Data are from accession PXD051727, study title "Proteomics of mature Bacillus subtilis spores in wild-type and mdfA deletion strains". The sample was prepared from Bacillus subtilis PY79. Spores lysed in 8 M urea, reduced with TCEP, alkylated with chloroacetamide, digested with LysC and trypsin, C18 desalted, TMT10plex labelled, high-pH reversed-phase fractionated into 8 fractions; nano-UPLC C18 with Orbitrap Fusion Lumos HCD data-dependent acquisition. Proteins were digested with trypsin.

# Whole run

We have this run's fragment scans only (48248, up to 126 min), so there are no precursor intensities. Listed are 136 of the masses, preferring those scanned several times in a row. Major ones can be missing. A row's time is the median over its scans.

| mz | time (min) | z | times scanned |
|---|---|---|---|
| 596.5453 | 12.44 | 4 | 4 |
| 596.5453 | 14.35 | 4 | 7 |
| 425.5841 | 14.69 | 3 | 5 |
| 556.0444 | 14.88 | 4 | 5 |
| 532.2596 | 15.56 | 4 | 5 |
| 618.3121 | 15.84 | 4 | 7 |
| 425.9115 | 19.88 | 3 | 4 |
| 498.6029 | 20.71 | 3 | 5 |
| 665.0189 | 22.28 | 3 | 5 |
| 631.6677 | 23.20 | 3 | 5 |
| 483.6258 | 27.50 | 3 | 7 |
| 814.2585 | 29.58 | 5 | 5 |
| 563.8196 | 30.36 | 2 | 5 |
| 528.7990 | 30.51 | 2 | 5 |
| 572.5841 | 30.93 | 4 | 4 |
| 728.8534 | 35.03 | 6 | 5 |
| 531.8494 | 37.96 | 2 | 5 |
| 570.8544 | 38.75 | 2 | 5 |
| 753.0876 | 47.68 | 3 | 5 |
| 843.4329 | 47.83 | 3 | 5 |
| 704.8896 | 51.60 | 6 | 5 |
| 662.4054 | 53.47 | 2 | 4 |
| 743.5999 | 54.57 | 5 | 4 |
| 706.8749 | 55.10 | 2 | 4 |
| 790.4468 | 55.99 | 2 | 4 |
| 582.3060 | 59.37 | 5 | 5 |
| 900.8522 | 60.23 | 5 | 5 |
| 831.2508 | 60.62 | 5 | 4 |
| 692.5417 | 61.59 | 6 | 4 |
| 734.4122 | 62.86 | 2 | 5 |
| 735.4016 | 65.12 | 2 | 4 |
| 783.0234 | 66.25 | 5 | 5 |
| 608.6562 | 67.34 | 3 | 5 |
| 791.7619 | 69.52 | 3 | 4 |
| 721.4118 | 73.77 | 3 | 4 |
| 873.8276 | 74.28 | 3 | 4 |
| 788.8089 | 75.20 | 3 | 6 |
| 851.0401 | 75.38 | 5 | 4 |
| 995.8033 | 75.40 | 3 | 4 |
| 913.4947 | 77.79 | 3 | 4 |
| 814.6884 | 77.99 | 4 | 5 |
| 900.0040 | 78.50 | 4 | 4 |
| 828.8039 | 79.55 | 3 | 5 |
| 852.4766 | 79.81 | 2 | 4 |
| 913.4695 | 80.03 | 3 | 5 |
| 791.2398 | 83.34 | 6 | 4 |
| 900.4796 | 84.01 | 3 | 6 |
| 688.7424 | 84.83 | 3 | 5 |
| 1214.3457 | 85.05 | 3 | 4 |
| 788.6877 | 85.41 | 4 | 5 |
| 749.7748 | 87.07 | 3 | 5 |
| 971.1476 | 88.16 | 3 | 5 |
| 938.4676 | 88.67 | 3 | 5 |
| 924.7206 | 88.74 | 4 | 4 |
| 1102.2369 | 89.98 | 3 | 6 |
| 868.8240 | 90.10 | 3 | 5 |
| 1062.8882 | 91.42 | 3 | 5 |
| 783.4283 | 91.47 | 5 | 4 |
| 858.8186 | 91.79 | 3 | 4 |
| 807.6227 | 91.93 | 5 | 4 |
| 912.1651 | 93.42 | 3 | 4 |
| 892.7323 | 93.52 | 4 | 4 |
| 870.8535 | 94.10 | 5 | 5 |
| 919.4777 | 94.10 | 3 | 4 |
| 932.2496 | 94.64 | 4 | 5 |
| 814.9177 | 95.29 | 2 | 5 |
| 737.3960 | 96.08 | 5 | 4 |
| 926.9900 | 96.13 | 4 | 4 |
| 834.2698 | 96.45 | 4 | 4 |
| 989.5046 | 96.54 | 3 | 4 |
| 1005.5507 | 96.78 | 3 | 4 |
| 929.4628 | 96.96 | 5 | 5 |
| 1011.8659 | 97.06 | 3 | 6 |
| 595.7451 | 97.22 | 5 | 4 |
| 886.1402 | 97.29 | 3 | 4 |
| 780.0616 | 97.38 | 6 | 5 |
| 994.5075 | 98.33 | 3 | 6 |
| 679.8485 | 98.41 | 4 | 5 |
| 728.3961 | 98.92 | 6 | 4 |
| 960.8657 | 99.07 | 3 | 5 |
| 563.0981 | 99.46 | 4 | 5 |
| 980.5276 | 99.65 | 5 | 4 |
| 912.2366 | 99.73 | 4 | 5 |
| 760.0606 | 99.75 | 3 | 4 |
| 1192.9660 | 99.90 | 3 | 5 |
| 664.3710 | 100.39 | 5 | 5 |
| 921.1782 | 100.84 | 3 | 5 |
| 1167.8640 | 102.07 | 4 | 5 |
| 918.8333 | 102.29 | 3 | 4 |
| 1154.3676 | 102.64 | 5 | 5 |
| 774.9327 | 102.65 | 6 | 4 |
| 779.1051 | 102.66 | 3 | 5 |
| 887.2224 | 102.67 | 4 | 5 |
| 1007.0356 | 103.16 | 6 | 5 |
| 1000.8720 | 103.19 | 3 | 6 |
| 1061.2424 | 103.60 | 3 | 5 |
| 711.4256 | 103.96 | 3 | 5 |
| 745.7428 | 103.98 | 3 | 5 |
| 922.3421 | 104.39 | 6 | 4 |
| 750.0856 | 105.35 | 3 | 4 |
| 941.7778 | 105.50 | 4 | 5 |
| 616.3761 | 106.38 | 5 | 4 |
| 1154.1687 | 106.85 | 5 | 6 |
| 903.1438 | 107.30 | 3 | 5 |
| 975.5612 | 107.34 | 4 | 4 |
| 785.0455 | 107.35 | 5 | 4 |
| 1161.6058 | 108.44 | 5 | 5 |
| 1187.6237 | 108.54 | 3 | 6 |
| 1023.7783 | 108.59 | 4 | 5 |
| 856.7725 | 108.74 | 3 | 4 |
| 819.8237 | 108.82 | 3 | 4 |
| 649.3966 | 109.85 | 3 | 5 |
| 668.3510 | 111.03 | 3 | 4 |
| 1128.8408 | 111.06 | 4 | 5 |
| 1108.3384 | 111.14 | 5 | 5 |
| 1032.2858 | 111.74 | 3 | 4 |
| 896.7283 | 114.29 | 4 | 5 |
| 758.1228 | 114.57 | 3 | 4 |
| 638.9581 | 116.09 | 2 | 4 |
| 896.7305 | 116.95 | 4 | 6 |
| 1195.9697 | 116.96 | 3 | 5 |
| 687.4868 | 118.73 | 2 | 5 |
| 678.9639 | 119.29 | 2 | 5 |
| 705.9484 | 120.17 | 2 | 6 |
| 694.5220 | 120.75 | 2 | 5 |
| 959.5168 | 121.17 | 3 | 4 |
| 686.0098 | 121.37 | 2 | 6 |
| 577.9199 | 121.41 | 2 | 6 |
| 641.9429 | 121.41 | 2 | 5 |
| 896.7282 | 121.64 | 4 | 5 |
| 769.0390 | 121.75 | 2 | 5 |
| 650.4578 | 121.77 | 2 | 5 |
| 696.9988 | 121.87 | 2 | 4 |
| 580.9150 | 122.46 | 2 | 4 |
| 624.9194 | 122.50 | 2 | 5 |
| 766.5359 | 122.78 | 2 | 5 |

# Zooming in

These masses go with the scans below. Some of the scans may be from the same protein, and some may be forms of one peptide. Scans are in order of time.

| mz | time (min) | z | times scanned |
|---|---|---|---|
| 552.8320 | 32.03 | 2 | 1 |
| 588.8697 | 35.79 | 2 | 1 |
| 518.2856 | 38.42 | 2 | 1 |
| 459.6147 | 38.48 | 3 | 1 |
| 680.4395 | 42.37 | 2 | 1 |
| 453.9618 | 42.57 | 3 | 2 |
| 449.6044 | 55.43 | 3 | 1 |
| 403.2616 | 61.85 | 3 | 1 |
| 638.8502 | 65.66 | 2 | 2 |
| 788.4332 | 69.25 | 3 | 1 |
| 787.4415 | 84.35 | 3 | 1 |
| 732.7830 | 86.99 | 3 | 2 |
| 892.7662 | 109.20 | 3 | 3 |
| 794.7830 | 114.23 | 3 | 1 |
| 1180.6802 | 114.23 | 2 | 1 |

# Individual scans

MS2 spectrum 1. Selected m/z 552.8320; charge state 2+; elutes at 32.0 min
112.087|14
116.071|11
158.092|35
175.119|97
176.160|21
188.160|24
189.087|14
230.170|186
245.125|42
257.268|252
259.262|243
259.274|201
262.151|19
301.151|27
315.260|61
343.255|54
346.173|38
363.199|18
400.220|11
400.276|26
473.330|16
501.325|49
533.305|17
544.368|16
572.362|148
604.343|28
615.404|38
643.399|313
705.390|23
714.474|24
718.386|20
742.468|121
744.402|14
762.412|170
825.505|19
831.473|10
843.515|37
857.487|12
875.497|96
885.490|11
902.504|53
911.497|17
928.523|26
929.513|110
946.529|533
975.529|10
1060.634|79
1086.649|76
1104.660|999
Candidate peptides:
#1 [TMT6plex]-LGTAAVTSR	firm, 99%
Identified fragments:
immonium R-NH3: 112.087
y1-NH3: 158.092
y1: 175.119
whole tag: 230.170
y2-NH3: 245.125
y2: 262.151
int(GTAA): 301.151
a1: 315.260
b1: 343.255
y3-NH3: 346.173
y3: 363.199
b2: 400.276
a3: 473.330
b3: 501.325
y5: 533.305
a4: 544.368
b4: 572.362
y6: 604.343
a5: 615.404
b5: 643.399
y7: 705.390
a6: 714.474
b6: 742.468
y8-H2O: 744.402
y8: 762.412
b7-H2O: 825.505
b7: 843.515
p: 1104.660

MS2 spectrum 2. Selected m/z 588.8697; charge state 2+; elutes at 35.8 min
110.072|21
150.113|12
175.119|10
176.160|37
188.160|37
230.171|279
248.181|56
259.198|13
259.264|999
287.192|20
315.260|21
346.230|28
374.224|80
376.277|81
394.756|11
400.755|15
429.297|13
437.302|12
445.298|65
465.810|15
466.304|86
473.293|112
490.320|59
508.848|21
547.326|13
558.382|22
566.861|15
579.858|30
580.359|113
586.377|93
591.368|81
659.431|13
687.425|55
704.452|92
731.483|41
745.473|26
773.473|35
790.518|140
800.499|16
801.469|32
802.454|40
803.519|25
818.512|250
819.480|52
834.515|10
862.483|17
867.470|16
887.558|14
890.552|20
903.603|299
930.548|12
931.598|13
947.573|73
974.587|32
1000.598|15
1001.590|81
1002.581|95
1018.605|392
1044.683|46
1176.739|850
Candidate peptides:
#1 [TMT6plex]-GSVLTNK[TMT6plex]	firm, 99%
Identified fragments:
whole tag: 230.171
a1: 259.198
b1: 287.192
a2: 346.230
b2: 374.224
y1: 376.277
a3: 445.298
b3: 473.293
y2: 490.320
a4: 558.382
p-NH3^2+: 580.359
b4: 586.377
y3: 591.368
a5: 659.431
b5: 687.425
y4: 704.452
a6: 773.473
b6: 801.469
y5: 803.519
y6: 890.552
p: 1176.739

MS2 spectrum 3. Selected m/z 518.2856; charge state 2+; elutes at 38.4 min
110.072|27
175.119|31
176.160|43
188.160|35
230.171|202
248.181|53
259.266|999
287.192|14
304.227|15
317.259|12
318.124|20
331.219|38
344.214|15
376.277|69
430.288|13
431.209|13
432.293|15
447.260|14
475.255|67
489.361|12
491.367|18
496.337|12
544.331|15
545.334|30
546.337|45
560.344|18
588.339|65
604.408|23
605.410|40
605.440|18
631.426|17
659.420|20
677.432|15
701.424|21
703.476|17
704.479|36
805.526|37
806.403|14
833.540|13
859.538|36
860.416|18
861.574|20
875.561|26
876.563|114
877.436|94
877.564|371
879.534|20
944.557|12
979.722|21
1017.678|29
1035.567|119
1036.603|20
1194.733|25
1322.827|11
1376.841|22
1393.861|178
Candidate peptides:
#1 [TMT6plex]-GGMILC[Carbamidomethyl]R	good, 90%
Identified fragments:
y1: 175.119
whole tag: 230.171
b1: 287.192
y2-NH3: 318.124
b2: 344.214
y3-NH3: 431.209
a3: 447.260
b3: 475.255
a4: 560.344
b4: 588.339
b5: 701.424
p: 1035.567

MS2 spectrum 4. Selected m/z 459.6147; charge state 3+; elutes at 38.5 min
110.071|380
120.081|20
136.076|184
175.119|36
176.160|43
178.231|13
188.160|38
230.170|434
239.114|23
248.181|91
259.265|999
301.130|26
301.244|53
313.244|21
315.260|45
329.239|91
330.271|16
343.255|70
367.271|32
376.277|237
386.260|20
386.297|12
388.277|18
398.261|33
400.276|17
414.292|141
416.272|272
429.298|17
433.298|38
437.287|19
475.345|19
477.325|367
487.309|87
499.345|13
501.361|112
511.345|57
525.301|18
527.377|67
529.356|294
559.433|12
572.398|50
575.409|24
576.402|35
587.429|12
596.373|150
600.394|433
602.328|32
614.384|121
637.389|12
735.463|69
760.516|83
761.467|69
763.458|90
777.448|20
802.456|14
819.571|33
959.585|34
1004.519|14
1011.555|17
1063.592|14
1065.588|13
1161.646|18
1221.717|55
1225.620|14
Candidate peptides:
#1 [TMT6plex]-VSIAYHTK[TMT6plex]	firm, 99%
Identified fragments:
immonium H: 110.071
immonium Y: 136.076
whole tag: 230.170
int(HT): 239.114
int(YH): 301.130
a1: 301.244
b1: 329.239
y1: 376.277
a2: 388.277
b2-H2O: 398.261
b2: 416.272
y2: 477.325
a3: 501.361
b3-H2O: 511.345
b3: 529.356
a4: 572.398
y3-H2O: 596.373
b4: 600.394
y3: 614.384
a5: 735.463
b5: 763.458
y4: 777.448

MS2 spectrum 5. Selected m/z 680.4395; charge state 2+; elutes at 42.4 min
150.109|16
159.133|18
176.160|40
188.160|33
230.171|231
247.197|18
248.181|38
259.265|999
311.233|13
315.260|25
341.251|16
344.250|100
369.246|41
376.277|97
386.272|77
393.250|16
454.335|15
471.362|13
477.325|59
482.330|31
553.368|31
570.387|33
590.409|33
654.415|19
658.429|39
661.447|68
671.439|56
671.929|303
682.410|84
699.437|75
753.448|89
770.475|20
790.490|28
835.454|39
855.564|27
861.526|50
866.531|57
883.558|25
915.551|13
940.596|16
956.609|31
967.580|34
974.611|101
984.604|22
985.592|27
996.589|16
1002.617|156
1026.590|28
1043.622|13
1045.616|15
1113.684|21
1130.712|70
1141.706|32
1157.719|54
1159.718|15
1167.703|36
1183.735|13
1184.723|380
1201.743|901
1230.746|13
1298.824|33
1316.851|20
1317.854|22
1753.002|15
Candidate peptides:
#1 [TMT6plex]-RLAEALTK[TMT6plex]	firm, 99%
Identified fragments:
whole tag: 230.171
y1: 376.277
b1: 386.272
a2: 471.362
y2: 477.325
b2-NH3: 482.330
b3-NH3: 553.368
y3: 590.409
y4: 661.447
p-H2O^2+: 671.439
p-NH3^2+: 671.929
b4-NH3: 682.410
b4: 699.437
b5-NH3: 753.448
b5: 770.475
y5: 790.490
a6: 855.564
y6: 861.526
b6-NH3: 866.531
b6: 883.558
y7-H2O: 956.609
b7-NH3: 967.580
y7: 974.611
b7: 984.604

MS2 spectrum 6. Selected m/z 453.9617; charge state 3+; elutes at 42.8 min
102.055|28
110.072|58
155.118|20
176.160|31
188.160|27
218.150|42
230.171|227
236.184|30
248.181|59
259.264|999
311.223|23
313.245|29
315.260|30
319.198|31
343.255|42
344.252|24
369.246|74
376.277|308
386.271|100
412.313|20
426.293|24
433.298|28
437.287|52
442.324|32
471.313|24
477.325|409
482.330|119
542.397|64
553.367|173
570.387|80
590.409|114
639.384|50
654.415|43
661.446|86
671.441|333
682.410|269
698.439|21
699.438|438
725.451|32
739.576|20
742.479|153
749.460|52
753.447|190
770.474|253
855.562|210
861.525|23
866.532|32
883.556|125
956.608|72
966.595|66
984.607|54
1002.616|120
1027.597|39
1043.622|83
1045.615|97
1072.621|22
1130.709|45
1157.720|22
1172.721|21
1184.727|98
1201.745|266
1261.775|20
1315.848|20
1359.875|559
The same neutral mass as scan 5, at another charge and at about the same time. Recurring here: scan 5's b5, b6, b7, y1, y2, y3, y4 and y6.
Candidate peptides:
#1 [TMT6plex]-RLAEALTK[TMT6plex]	firm, 99%
Identified fragments:
immonium E: 102.055
whole tag: 230.171
y1: 376.277
b1: 386.271
y2: 477.325
b2-NH3: 482.330
a3: 542.397
b3-NH3: 553.367
y3: 590.409
y4: 661.446
a4: 671.441
b4-NH3: 682.410
b4: 699.438
a5: 742.479
b5-NH3: 753.447
b5: 770.474
a6: 855.562
y6: 861.525
b6-NH3: 866.532
b6: 883.556
y7-H2O: 956.608
b7-H2O: 966.595
b7: 984.607
p: 1359.875

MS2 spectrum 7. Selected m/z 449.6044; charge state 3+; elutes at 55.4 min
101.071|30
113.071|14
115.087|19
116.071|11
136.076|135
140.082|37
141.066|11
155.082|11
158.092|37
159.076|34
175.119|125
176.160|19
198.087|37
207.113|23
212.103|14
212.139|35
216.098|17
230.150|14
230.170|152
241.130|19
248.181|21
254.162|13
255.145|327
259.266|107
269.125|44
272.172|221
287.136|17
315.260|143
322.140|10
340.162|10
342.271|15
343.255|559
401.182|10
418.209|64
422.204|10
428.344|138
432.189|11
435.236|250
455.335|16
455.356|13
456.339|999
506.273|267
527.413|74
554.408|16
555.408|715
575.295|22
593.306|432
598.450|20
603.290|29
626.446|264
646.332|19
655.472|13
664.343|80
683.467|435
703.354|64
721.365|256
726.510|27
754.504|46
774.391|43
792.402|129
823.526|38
Candidate peptides:
#1 [TMT6plex]-LIVAGASAYPR	firm, 99%
Identified fragments:
immonium Y: 136.076
int(AS-H2O): 141.066
y1-NH3: 158.092
int(AS): 159.076
y1: 175.119
int(GAS-H2O): 198.087
int(GAS): 216.098
whole tag: 230.170
y2-H2O: 254.162
y2-NH3: 255.145
y2: 272.172
int(AGAS): 287.136
a1: 315.260
int(SAY): 322.140
b1: 343.255
y3-NH3: 418.209
a2: 428.344
y3: 435.236
b2: 456.339
y4: 506.273
a3: 527.413
b3: 555.408
y5-H2O: 575.295
y5: 593.306
a4: 598.450
b4: 626.446
y6-H2O: 646.332
a5: 655.472
y6: 664.343
b5: 683.467
y7-H2O: 703.354
y7: 721.365
a6: 726.510
b6: 754.504
y8-H2O: 774.391
y8: 792.402
b7-H2O: 823.526

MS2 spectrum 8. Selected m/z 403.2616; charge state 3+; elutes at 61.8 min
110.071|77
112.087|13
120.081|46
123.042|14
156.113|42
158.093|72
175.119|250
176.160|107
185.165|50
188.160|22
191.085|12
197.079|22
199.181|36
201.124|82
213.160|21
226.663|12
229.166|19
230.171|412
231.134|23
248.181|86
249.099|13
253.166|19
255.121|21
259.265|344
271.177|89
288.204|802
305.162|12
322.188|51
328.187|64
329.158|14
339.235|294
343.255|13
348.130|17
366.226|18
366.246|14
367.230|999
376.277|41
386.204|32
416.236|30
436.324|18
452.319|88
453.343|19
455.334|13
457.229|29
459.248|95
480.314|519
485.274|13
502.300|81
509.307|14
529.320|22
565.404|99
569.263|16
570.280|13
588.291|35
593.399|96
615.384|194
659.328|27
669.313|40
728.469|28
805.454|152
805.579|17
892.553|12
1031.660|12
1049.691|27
Candidate peptides:
#1 [TMT6plex]-HLILVDLR	firm, 99%
Identified fragments:
immonium H: 110.071
immonium R-NH3: 112.087
y1-NH3: 158.093
y1: 175.119
int(LV-CO): 185.165
int(LV): 213.160
whole tag: 230.171
y2-NH3: 271.177
y2: 288.204
int(LVD): 328.187
a1: 339.235
b1: 367.230
y3-NH3: 386.204
a2: 452.319
b2: 480.314
y4-NH3: 485.274
y4: 502.300
a3: 565.404
b3: 593.399
y5: 615.384
y6: 728.469

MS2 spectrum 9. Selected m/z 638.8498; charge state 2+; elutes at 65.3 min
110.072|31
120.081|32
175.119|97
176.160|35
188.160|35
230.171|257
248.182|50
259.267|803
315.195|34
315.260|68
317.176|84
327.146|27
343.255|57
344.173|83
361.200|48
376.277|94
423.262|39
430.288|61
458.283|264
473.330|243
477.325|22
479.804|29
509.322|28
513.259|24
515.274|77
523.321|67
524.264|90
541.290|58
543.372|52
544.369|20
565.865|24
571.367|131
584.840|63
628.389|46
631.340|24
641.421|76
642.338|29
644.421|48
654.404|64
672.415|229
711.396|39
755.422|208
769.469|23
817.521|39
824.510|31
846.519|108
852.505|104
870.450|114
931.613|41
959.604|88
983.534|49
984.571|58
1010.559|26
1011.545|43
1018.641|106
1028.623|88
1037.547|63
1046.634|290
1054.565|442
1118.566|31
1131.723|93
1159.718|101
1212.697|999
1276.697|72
Candidate peptides:
#1 [TMT6plex]-LDITPM[Oxidation]WR	firm, 99%
Identified fragments:
y1: 175.119
whole tag: 230.171
a1: 315.260
b1: 343.255
y2-NH3: 344.173
y2: 361.200
a2: 430.288
b2: 458.283
y4-CH4SO: 541.290
a3: 543.372
b3: 571.367
y5-CH4SO: 642.338
a4: 644.421
b4-H2O: 654.404
b4: 672.415
y6-CH4SO: 755.422
b5: 769.469
b6-CH4SO: 852.505
y7-CH4SO: 870.450
p: 1276.697

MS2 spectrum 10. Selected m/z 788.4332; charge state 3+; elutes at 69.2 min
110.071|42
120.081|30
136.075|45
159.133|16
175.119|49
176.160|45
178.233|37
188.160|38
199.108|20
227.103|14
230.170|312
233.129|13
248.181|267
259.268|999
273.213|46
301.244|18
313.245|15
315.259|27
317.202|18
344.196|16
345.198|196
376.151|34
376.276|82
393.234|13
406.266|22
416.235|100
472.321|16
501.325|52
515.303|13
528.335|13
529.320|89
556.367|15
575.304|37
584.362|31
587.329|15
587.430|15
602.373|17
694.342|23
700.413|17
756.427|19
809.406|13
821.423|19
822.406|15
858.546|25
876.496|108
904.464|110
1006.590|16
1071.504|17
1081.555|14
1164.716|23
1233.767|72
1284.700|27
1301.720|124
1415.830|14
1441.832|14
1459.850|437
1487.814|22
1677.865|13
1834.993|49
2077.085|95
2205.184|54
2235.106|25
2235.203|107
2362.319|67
Candidate peptides:
#1 [TMT6plex]-N[Deamidated]AIPYDPEK[TMT6plex]PFVTSGIR	fair, 70%
Identified fragments:
immonium F: 120.081
immonium Y: 136.075
y1: 175.119
whole tag: 230.170
a1: 317.202
int(PFV): 344.196
b1: 345.198
int(PYD): 376.151
b2: 416.235
a3: 501.325
b3: 529.320
int(PEK[TMT6plex]): 584.362
y8: 876.496
b6: 904.464
y11-H2O: 1441.832
y11: 1459.850
b9: 1487.814
y14: 1834.993

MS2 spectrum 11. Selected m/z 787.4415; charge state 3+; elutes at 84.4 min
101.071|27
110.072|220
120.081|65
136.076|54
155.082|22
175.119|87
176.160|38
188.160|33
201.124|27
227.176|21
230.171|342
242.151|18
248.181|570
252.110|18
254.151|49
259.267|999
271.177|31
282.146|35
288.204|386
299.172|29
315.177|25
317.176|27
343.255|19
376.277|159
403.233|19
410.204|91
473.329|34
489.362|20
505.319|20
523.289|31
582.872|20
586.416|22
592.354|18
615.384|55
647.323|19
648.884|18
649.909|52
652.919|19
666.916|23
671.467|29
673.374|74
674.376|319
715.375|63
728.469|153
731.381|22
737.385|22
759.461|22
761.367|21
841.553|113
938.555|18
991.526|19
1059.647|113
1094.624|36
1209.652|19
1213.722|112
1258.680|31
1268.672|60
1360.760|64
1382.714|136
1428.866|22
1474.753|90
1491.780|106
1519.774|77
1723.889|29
Relative to scan 8, the neutral mass is about 1152.54 Da heavier. The peaks in common include scan 8's y1, y2, y5 and y6. Moved by the same mass: scan 8's b1 to 1519.774 (b13 here).
Candidate peptides:
#1 [TMT6plex]-EGIQLVSGGT[Dehydrated]DNHLILVDLR	fair, 65%
#2 [TMT6plex]-EGIQLVS[Dehydrated]GGTDNHLILVDLR	speculative, 10%
#3 [TMT6plex]-EGIQLVSGGTD[Dehydrated]NHLILVDLR	speculative, 10%
Same sequence; the site is what is uncertain.
Identified fragments, taking the likeliest candidate:
immonium Q: 101.071
immonium H: 110.072
y1: 175.119
whole tag: 230.171
y2-NH3: 271.177
y2: 288.204
int(GIQ): 299.172
y3: 403.233
y5: 615.384
y12^2+: 674.376
y6: 728.469
y7: 841.553
b7-H2O: 938.555
b11: 1268.672
b12: 1382.714
a13: 1491.780
b13: 1519.774

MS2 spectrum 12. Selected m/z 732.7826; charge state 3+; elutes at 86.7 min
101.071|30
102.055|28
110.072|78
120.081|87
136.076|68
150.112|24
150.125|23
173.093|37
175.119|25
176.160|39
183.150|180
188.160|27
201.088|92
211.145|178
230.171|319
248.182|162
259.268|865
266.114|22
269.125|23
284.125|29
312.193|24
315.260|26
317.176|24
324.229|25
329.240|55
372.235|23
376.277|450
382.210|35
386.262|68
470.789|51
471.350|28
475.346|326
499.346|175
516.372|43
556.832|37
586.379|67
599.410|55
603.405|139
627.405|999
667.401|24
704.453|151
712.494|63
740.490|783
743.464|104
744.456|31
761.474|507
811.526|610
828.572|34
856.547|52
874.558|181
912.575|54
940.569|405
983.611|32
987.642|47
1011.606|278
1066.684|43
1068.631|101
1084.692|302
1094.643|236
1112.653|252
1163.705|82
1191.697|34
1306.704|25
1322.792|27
Candidate peptides:
#1 [TMT6plex]-VGLQIAEATPLIGTQVK[TMT6plex]	firm, 99%
Identified fragments:
immonium Q: 101.071
immonium E: 102.055
int(AT): 173.093
int(PL-CO): 183.150
int(AE): 201.088
int(PL): 211.145
whole tag: 230.171
int(TPL): 312.193
int(PLI): 324.229
b1: 329.240
y5-H2O^2+: 372.235
y1: 376.277
b2: 386.262
a3: 471.350
y2: 475.346
b3: 499.346
y3-NH3: 586.379
a4: 599.410
y3: 603.405
b4: 627.405
y4: 704.453
a5: 712.494
b5: 740.490
y5-H2O: 743.464
y5: 761.474
b6: 811.526
y6-H2O: 856.547
y6: 874.558
a7: 912.575
b7: 940.569
a8: 983.611
y7: 987.642
b8: 1011.606
y8-H2O: 1066.684
y8: 1084.692
b9-H2O: 1094.643
b9: 1112.653
b10-H2O: 1191.697
b11: 1322.792

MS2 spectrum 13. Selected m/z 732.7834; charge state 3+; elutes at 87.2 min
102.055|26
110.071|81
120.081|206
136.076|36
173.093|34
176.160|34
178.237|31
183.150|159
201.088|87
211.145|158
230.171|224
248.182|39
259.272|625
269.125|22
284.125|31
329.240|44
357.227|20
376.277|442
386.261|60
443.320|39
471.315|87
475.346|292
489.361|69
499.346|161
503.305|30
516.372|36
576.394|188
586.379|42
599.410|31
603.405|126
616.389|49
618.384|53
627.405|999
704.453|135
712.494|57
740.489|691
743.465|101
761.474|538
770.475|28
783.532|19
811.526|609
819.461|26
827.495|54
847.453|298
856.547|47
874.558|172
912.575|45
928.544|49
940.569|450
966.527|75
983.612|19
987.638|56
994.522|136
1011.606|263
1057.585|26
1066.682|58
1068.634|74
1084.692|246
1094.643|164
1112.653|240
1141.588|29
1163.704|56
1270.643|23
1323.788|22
The same precursor as scan 12. Shared peaks include that scan's y1, y2, y3, y4, y5, y6, y7 and y8.
Candidate peptides:
#1 [TMT6plex]-VGLQIAEATPLIGTQVK[TMT6plex]	firm, 99%
Identified fragments:
immonium E: 102.055
int(AT): 173.093
int(PL-CO): 183.150
int(AE): 201.088
int(PL): 211.145
whole tag: 230.171
b1: 329.240
y1: 376.277
b2: 386.261
y2: 475.346
b3: 499.346
y3-NH3: 586.379
a4: 599.410
y3: 603.405
b4: 627.405
y4: 704.453
a5: 712.494
b5: 740.489
y5-H2O: 743.465
y5: 761.474
a6: 783.532
b6: 811.526
y6-H2O: 856.547
y6: 874.558
a7: 912.575
b7: 940.569
a8: 983.612
y7: 987.638
b8: 1011.606
y8-H2O: 1066.682
y8: 1084.692
b9-H2O: 1094.643
b9: 1112.653

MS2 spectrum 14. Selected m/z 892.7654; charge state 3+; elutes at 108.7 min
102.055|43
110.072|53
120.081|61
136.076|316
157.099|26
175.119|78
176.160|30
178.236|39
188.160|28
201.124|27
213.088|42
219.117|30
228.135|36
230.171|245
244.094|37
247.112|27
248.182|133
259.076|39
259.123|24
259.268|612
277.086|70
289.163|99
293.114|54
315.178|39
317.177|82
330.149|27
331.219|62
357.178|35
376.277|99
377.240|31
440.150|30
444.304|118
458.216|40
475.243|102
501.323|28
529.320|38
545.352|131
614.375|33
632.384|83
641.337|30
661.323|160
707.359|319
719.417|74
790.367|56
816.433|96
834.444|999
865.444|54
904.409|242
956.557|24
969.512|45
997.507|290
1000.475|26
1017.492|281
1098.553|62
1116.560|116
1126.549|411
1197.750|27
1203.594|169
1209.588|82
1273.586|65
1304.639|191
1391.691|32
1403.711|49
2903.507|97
Candidate peptides:
#1 [TMT6plex]-TITSSDYEM[Oxidation]VTSVLNEWWGGR	firm, 99%
Identified fragments:
immonium E: 102.055
immonium Y: 136.076
y1: 175.119
int(VT): 201.124
int(M[Oxidation]V-CO): 219.117
int(LN): 228.135
whole tag: 230.171
int(NE): 244.094
int(M[Oxidation]V): 247.112
int(EM[Oxidation]-H2O): 259.076
int(EM[Oxidation]): 277.086
y3: 289.163
int(YE): 293.114
b1: 331.219
int(LNE): 357.178
int(YEM[Oxidation]): 440.150
b2: 444.304
y4-NH3: 458.216
y4: 475.243
b3: 545.352
b4-H2O: 614.375
b4: 632.384
y5: 661.323
b5: 719.417
y6: 790.367
b6-H2O: 816.433
b6: 834.444
y7: 904.409
a7: 969.512
b7: 997.507
y8-NH3: 1000.475
y8: 1017.492
y9-H2O: 1098.553
y9: 1116.560
b8: 1126.549
y10: 1203.594
b9-CH4SO: 1209.588
b9: 1273.586
y11: 1304.639
y12: 1403.711

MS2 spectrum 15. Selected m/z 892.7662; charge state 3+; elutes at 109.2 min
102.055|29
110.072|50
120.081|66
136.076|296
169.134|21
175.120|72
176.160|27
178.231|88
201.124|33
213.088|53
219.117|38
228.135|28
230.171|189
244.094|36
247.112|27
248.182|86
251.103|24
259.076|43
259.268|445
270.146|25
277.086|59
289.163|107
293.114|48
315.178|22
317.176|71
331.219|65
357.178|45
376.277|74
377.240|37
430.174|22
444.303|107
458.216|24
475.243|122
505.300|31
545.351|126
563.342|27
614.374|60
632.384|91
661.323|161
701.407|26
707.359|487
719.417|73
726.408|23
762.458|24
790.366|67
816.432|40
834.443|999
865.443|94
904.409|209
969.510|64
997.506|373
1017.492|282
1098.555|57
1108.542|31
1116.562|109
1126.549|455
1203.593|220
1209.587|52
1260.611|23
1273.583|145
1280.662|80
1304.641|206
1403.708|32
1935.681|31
The same precursor as scan 14 and at about the same time. The peaks in common include scan 14's y5, y6, y7, y8, y9, y10, y11 and y12.
Candidate peptides:
#1 [TMT6plex]-TITSSDYEM[Oxidation]VTSVLNEWWGGR	firm, 99%
Identified fragments:
immonium E: 102.055
immonium Y: 136.076
y1: 175.120
int(VT): 201.124
int(M[Oxidation]V-CO): 219.117
int(LN): 228.135
whole tag: 230.171
int(NE): 244.094
int(M[Oxidation]V): 247.112
int(EM[Oxidation]-H2O): 259.076
int(EM[Oxidation]): 277.086
y3: 289.163
int(YE): 293.114
b1: 331.219
int(LNE): 357.178
int(NEW): 430.174
b2: 444.303
y4-NH3: 458.216
y4: 475.243
b3: 545.351
b4-H2O: 614.374
b4: 632.384
y5: 661.323
b5-H2O: 701.407
b5: 719.417
y6: 790.366
b6-H2O: 816.432
b6: 834.443
y7: 904.409
a7: 969.510
b7: 997.506
y8: 1017.492
y9-H2O: 1098.555
b8-H2O: 1108.542
y9: 1116.562
b8: 1126.549
y10: 1203.593
b9-CH4SO: 1209.587
b9: 1273.583
y11: 1304.641
y12: 1403.708

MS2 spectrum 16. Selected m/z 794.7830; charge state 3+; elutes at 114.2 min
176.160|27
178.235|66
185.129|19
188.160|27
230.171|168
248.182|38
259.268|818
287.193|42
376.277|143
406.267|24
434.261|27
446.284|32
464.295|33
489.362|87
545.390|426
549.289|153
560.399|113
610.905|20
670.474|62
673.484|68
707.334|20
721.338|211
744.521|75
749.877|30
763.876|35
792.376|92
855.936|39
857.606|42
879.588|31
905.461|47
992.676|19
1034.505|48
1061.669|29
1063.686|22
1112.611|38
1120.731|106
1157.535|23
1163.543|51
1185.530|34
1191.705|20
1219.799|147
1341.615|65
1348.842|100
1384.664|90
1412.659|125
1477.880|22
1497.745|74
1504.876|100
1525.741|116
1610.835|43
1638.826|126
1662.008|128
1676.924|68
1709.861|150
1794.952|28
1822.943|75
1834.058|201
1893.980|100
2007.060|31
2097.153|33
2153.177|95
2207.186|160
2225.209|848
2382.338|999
Candidate peptides: none found

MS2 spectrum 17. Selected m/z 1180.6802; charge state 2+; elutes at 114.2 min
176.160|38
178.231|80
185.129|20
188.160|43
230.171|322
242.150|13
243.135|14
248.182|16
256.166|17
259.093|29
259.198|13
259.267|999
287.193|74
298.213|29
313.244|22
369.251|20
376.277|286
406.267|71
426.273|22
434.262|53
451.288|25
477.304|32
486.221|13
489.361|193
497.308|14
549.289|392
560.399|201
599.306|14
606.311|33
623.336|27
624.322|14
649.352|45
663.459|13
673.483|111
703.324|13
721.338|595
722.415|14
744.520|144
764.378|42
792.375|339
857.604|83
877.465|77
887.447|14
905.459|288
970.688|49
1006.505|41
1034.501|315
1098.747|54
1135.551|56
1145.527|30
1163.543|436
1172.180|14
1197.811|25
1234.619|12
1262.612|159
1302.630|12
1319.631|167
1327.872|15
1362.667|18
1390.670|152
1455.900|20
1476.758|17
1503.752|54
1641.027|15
Candidate peptides:
#1 [TMT6plex]-GFDGDALEEVGAIIALALK[TMT6plex]	firm, 99%
Identified fragments:
int(AL): 185.129
whole tag: 230.171
int(GAI): 242.150
int(LE): 243.135
int(ALA): 256.166
int(EE): 259.093
a1: 259.198
b1: 287.193
int(AII): 298.213
int(AIIA): 369.251
y1: 376.277
a2: 406.267
b2: 434.262
y2: 489.361
b3: 549.289
y3: 560.399
b4: 606.311
y4: 673.483
b5-H2O: 703.324
b5: 721.338
y5: 744.520
a6: 764.378
b6: 792.375
y6: 857.604
a7: 877.465
b7-H2O: 887.447
b7: 905.459
y7: 970.688
a8: 1006.505
b8: 1034.501
y9: 1098.747
a9: 1135.551
b9-H2O: 1145.527
b9: 1163.543
y10: 1197.811
a10: 1234.619
b10: 1262.612
b11: 1319.631
b12: 1390.670
y12: 1455.900
b13: 1503.752

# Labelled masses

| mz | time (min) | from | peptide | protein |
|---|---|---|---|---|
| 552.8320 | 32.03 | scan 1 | [TMT6plex]-LGTAAVTSR | glyA |
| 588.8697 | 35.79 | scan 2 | [TMT6plex]-GSVLTNK[TMT6plex] | glyA |
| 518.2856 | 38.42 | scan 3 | [TMT6plex]-GGMILC[Carbamidomethyl]R | glyA |
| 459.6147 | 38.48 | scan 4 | [TMT6plex]-VSIAYHTK[TMT6plex] | yqjY |
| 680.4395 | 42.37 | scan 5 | [TMT6plex]-RLAEALTK[TMT6plex] | glyA |
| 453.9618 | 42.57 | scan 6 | [TMT6plex]-RLAEALTK[TMT6plex] | glyA |
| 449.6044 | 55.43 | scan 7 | [TMT6plex]-LIVAGASAYPR | glyA |
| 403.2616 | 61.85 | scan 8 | [TMT6plex]-HLILVDLR | glyA |
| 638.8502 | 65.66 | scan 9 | [TMT6plex]-LDITPM[Oxidation]WR | qcrB |
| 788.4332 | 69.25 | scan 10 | [TMT6plex]-N[Deamidated]AIPYDPEK[TMT6plex]PFVTSGIR (uncertain) | glyA, if the peptide is right |
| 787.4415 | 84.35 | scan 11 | [TMT6plex]-EGIQLVSGGT[Dehydrated]DNHLILVDLR (site uncertain) | glyA |
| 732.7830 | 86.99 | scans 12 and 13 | [TMT6plex]-VGLQIAEATPLIGTQVK[TMT6plex] | qcrB |
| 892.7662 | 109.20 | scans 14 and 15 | [TMT6plex]-TITSSDYEM[Oxidation]VTSVLNEWWGGR | yqjY |
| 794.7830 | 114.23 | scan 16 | unknown | - |
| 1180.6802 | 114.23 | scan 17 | [TMT6plex]-GFDGDALEEVGAIIALALK[TMT6plex] | glyA |

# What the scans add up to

- Scans 1, 2, 3, 5, 6, 7, 8, 11 and 17: 8 peptides of Serine hydroxymethyltransferase (glyA, P39148). These scans cover residues 44-50, 166-176, 233-239, 291-318 and 358-385 of its 415 residues. Scan 10 may belong here too.
- Scans 4, 14 and 15: 2 peptides of Uncharacterized protein YqjY (yqjY, P54562). These scans cover residues 5-25 and 114-121 of its 156 residues.
- Scans 9, 12 and 13: 2 peptides of Menaquinol:cytochrome c reductase cytochrome b subunit (qcrB, P46912). These scans cover residues 13-20 and 158-174 of its 224 residues.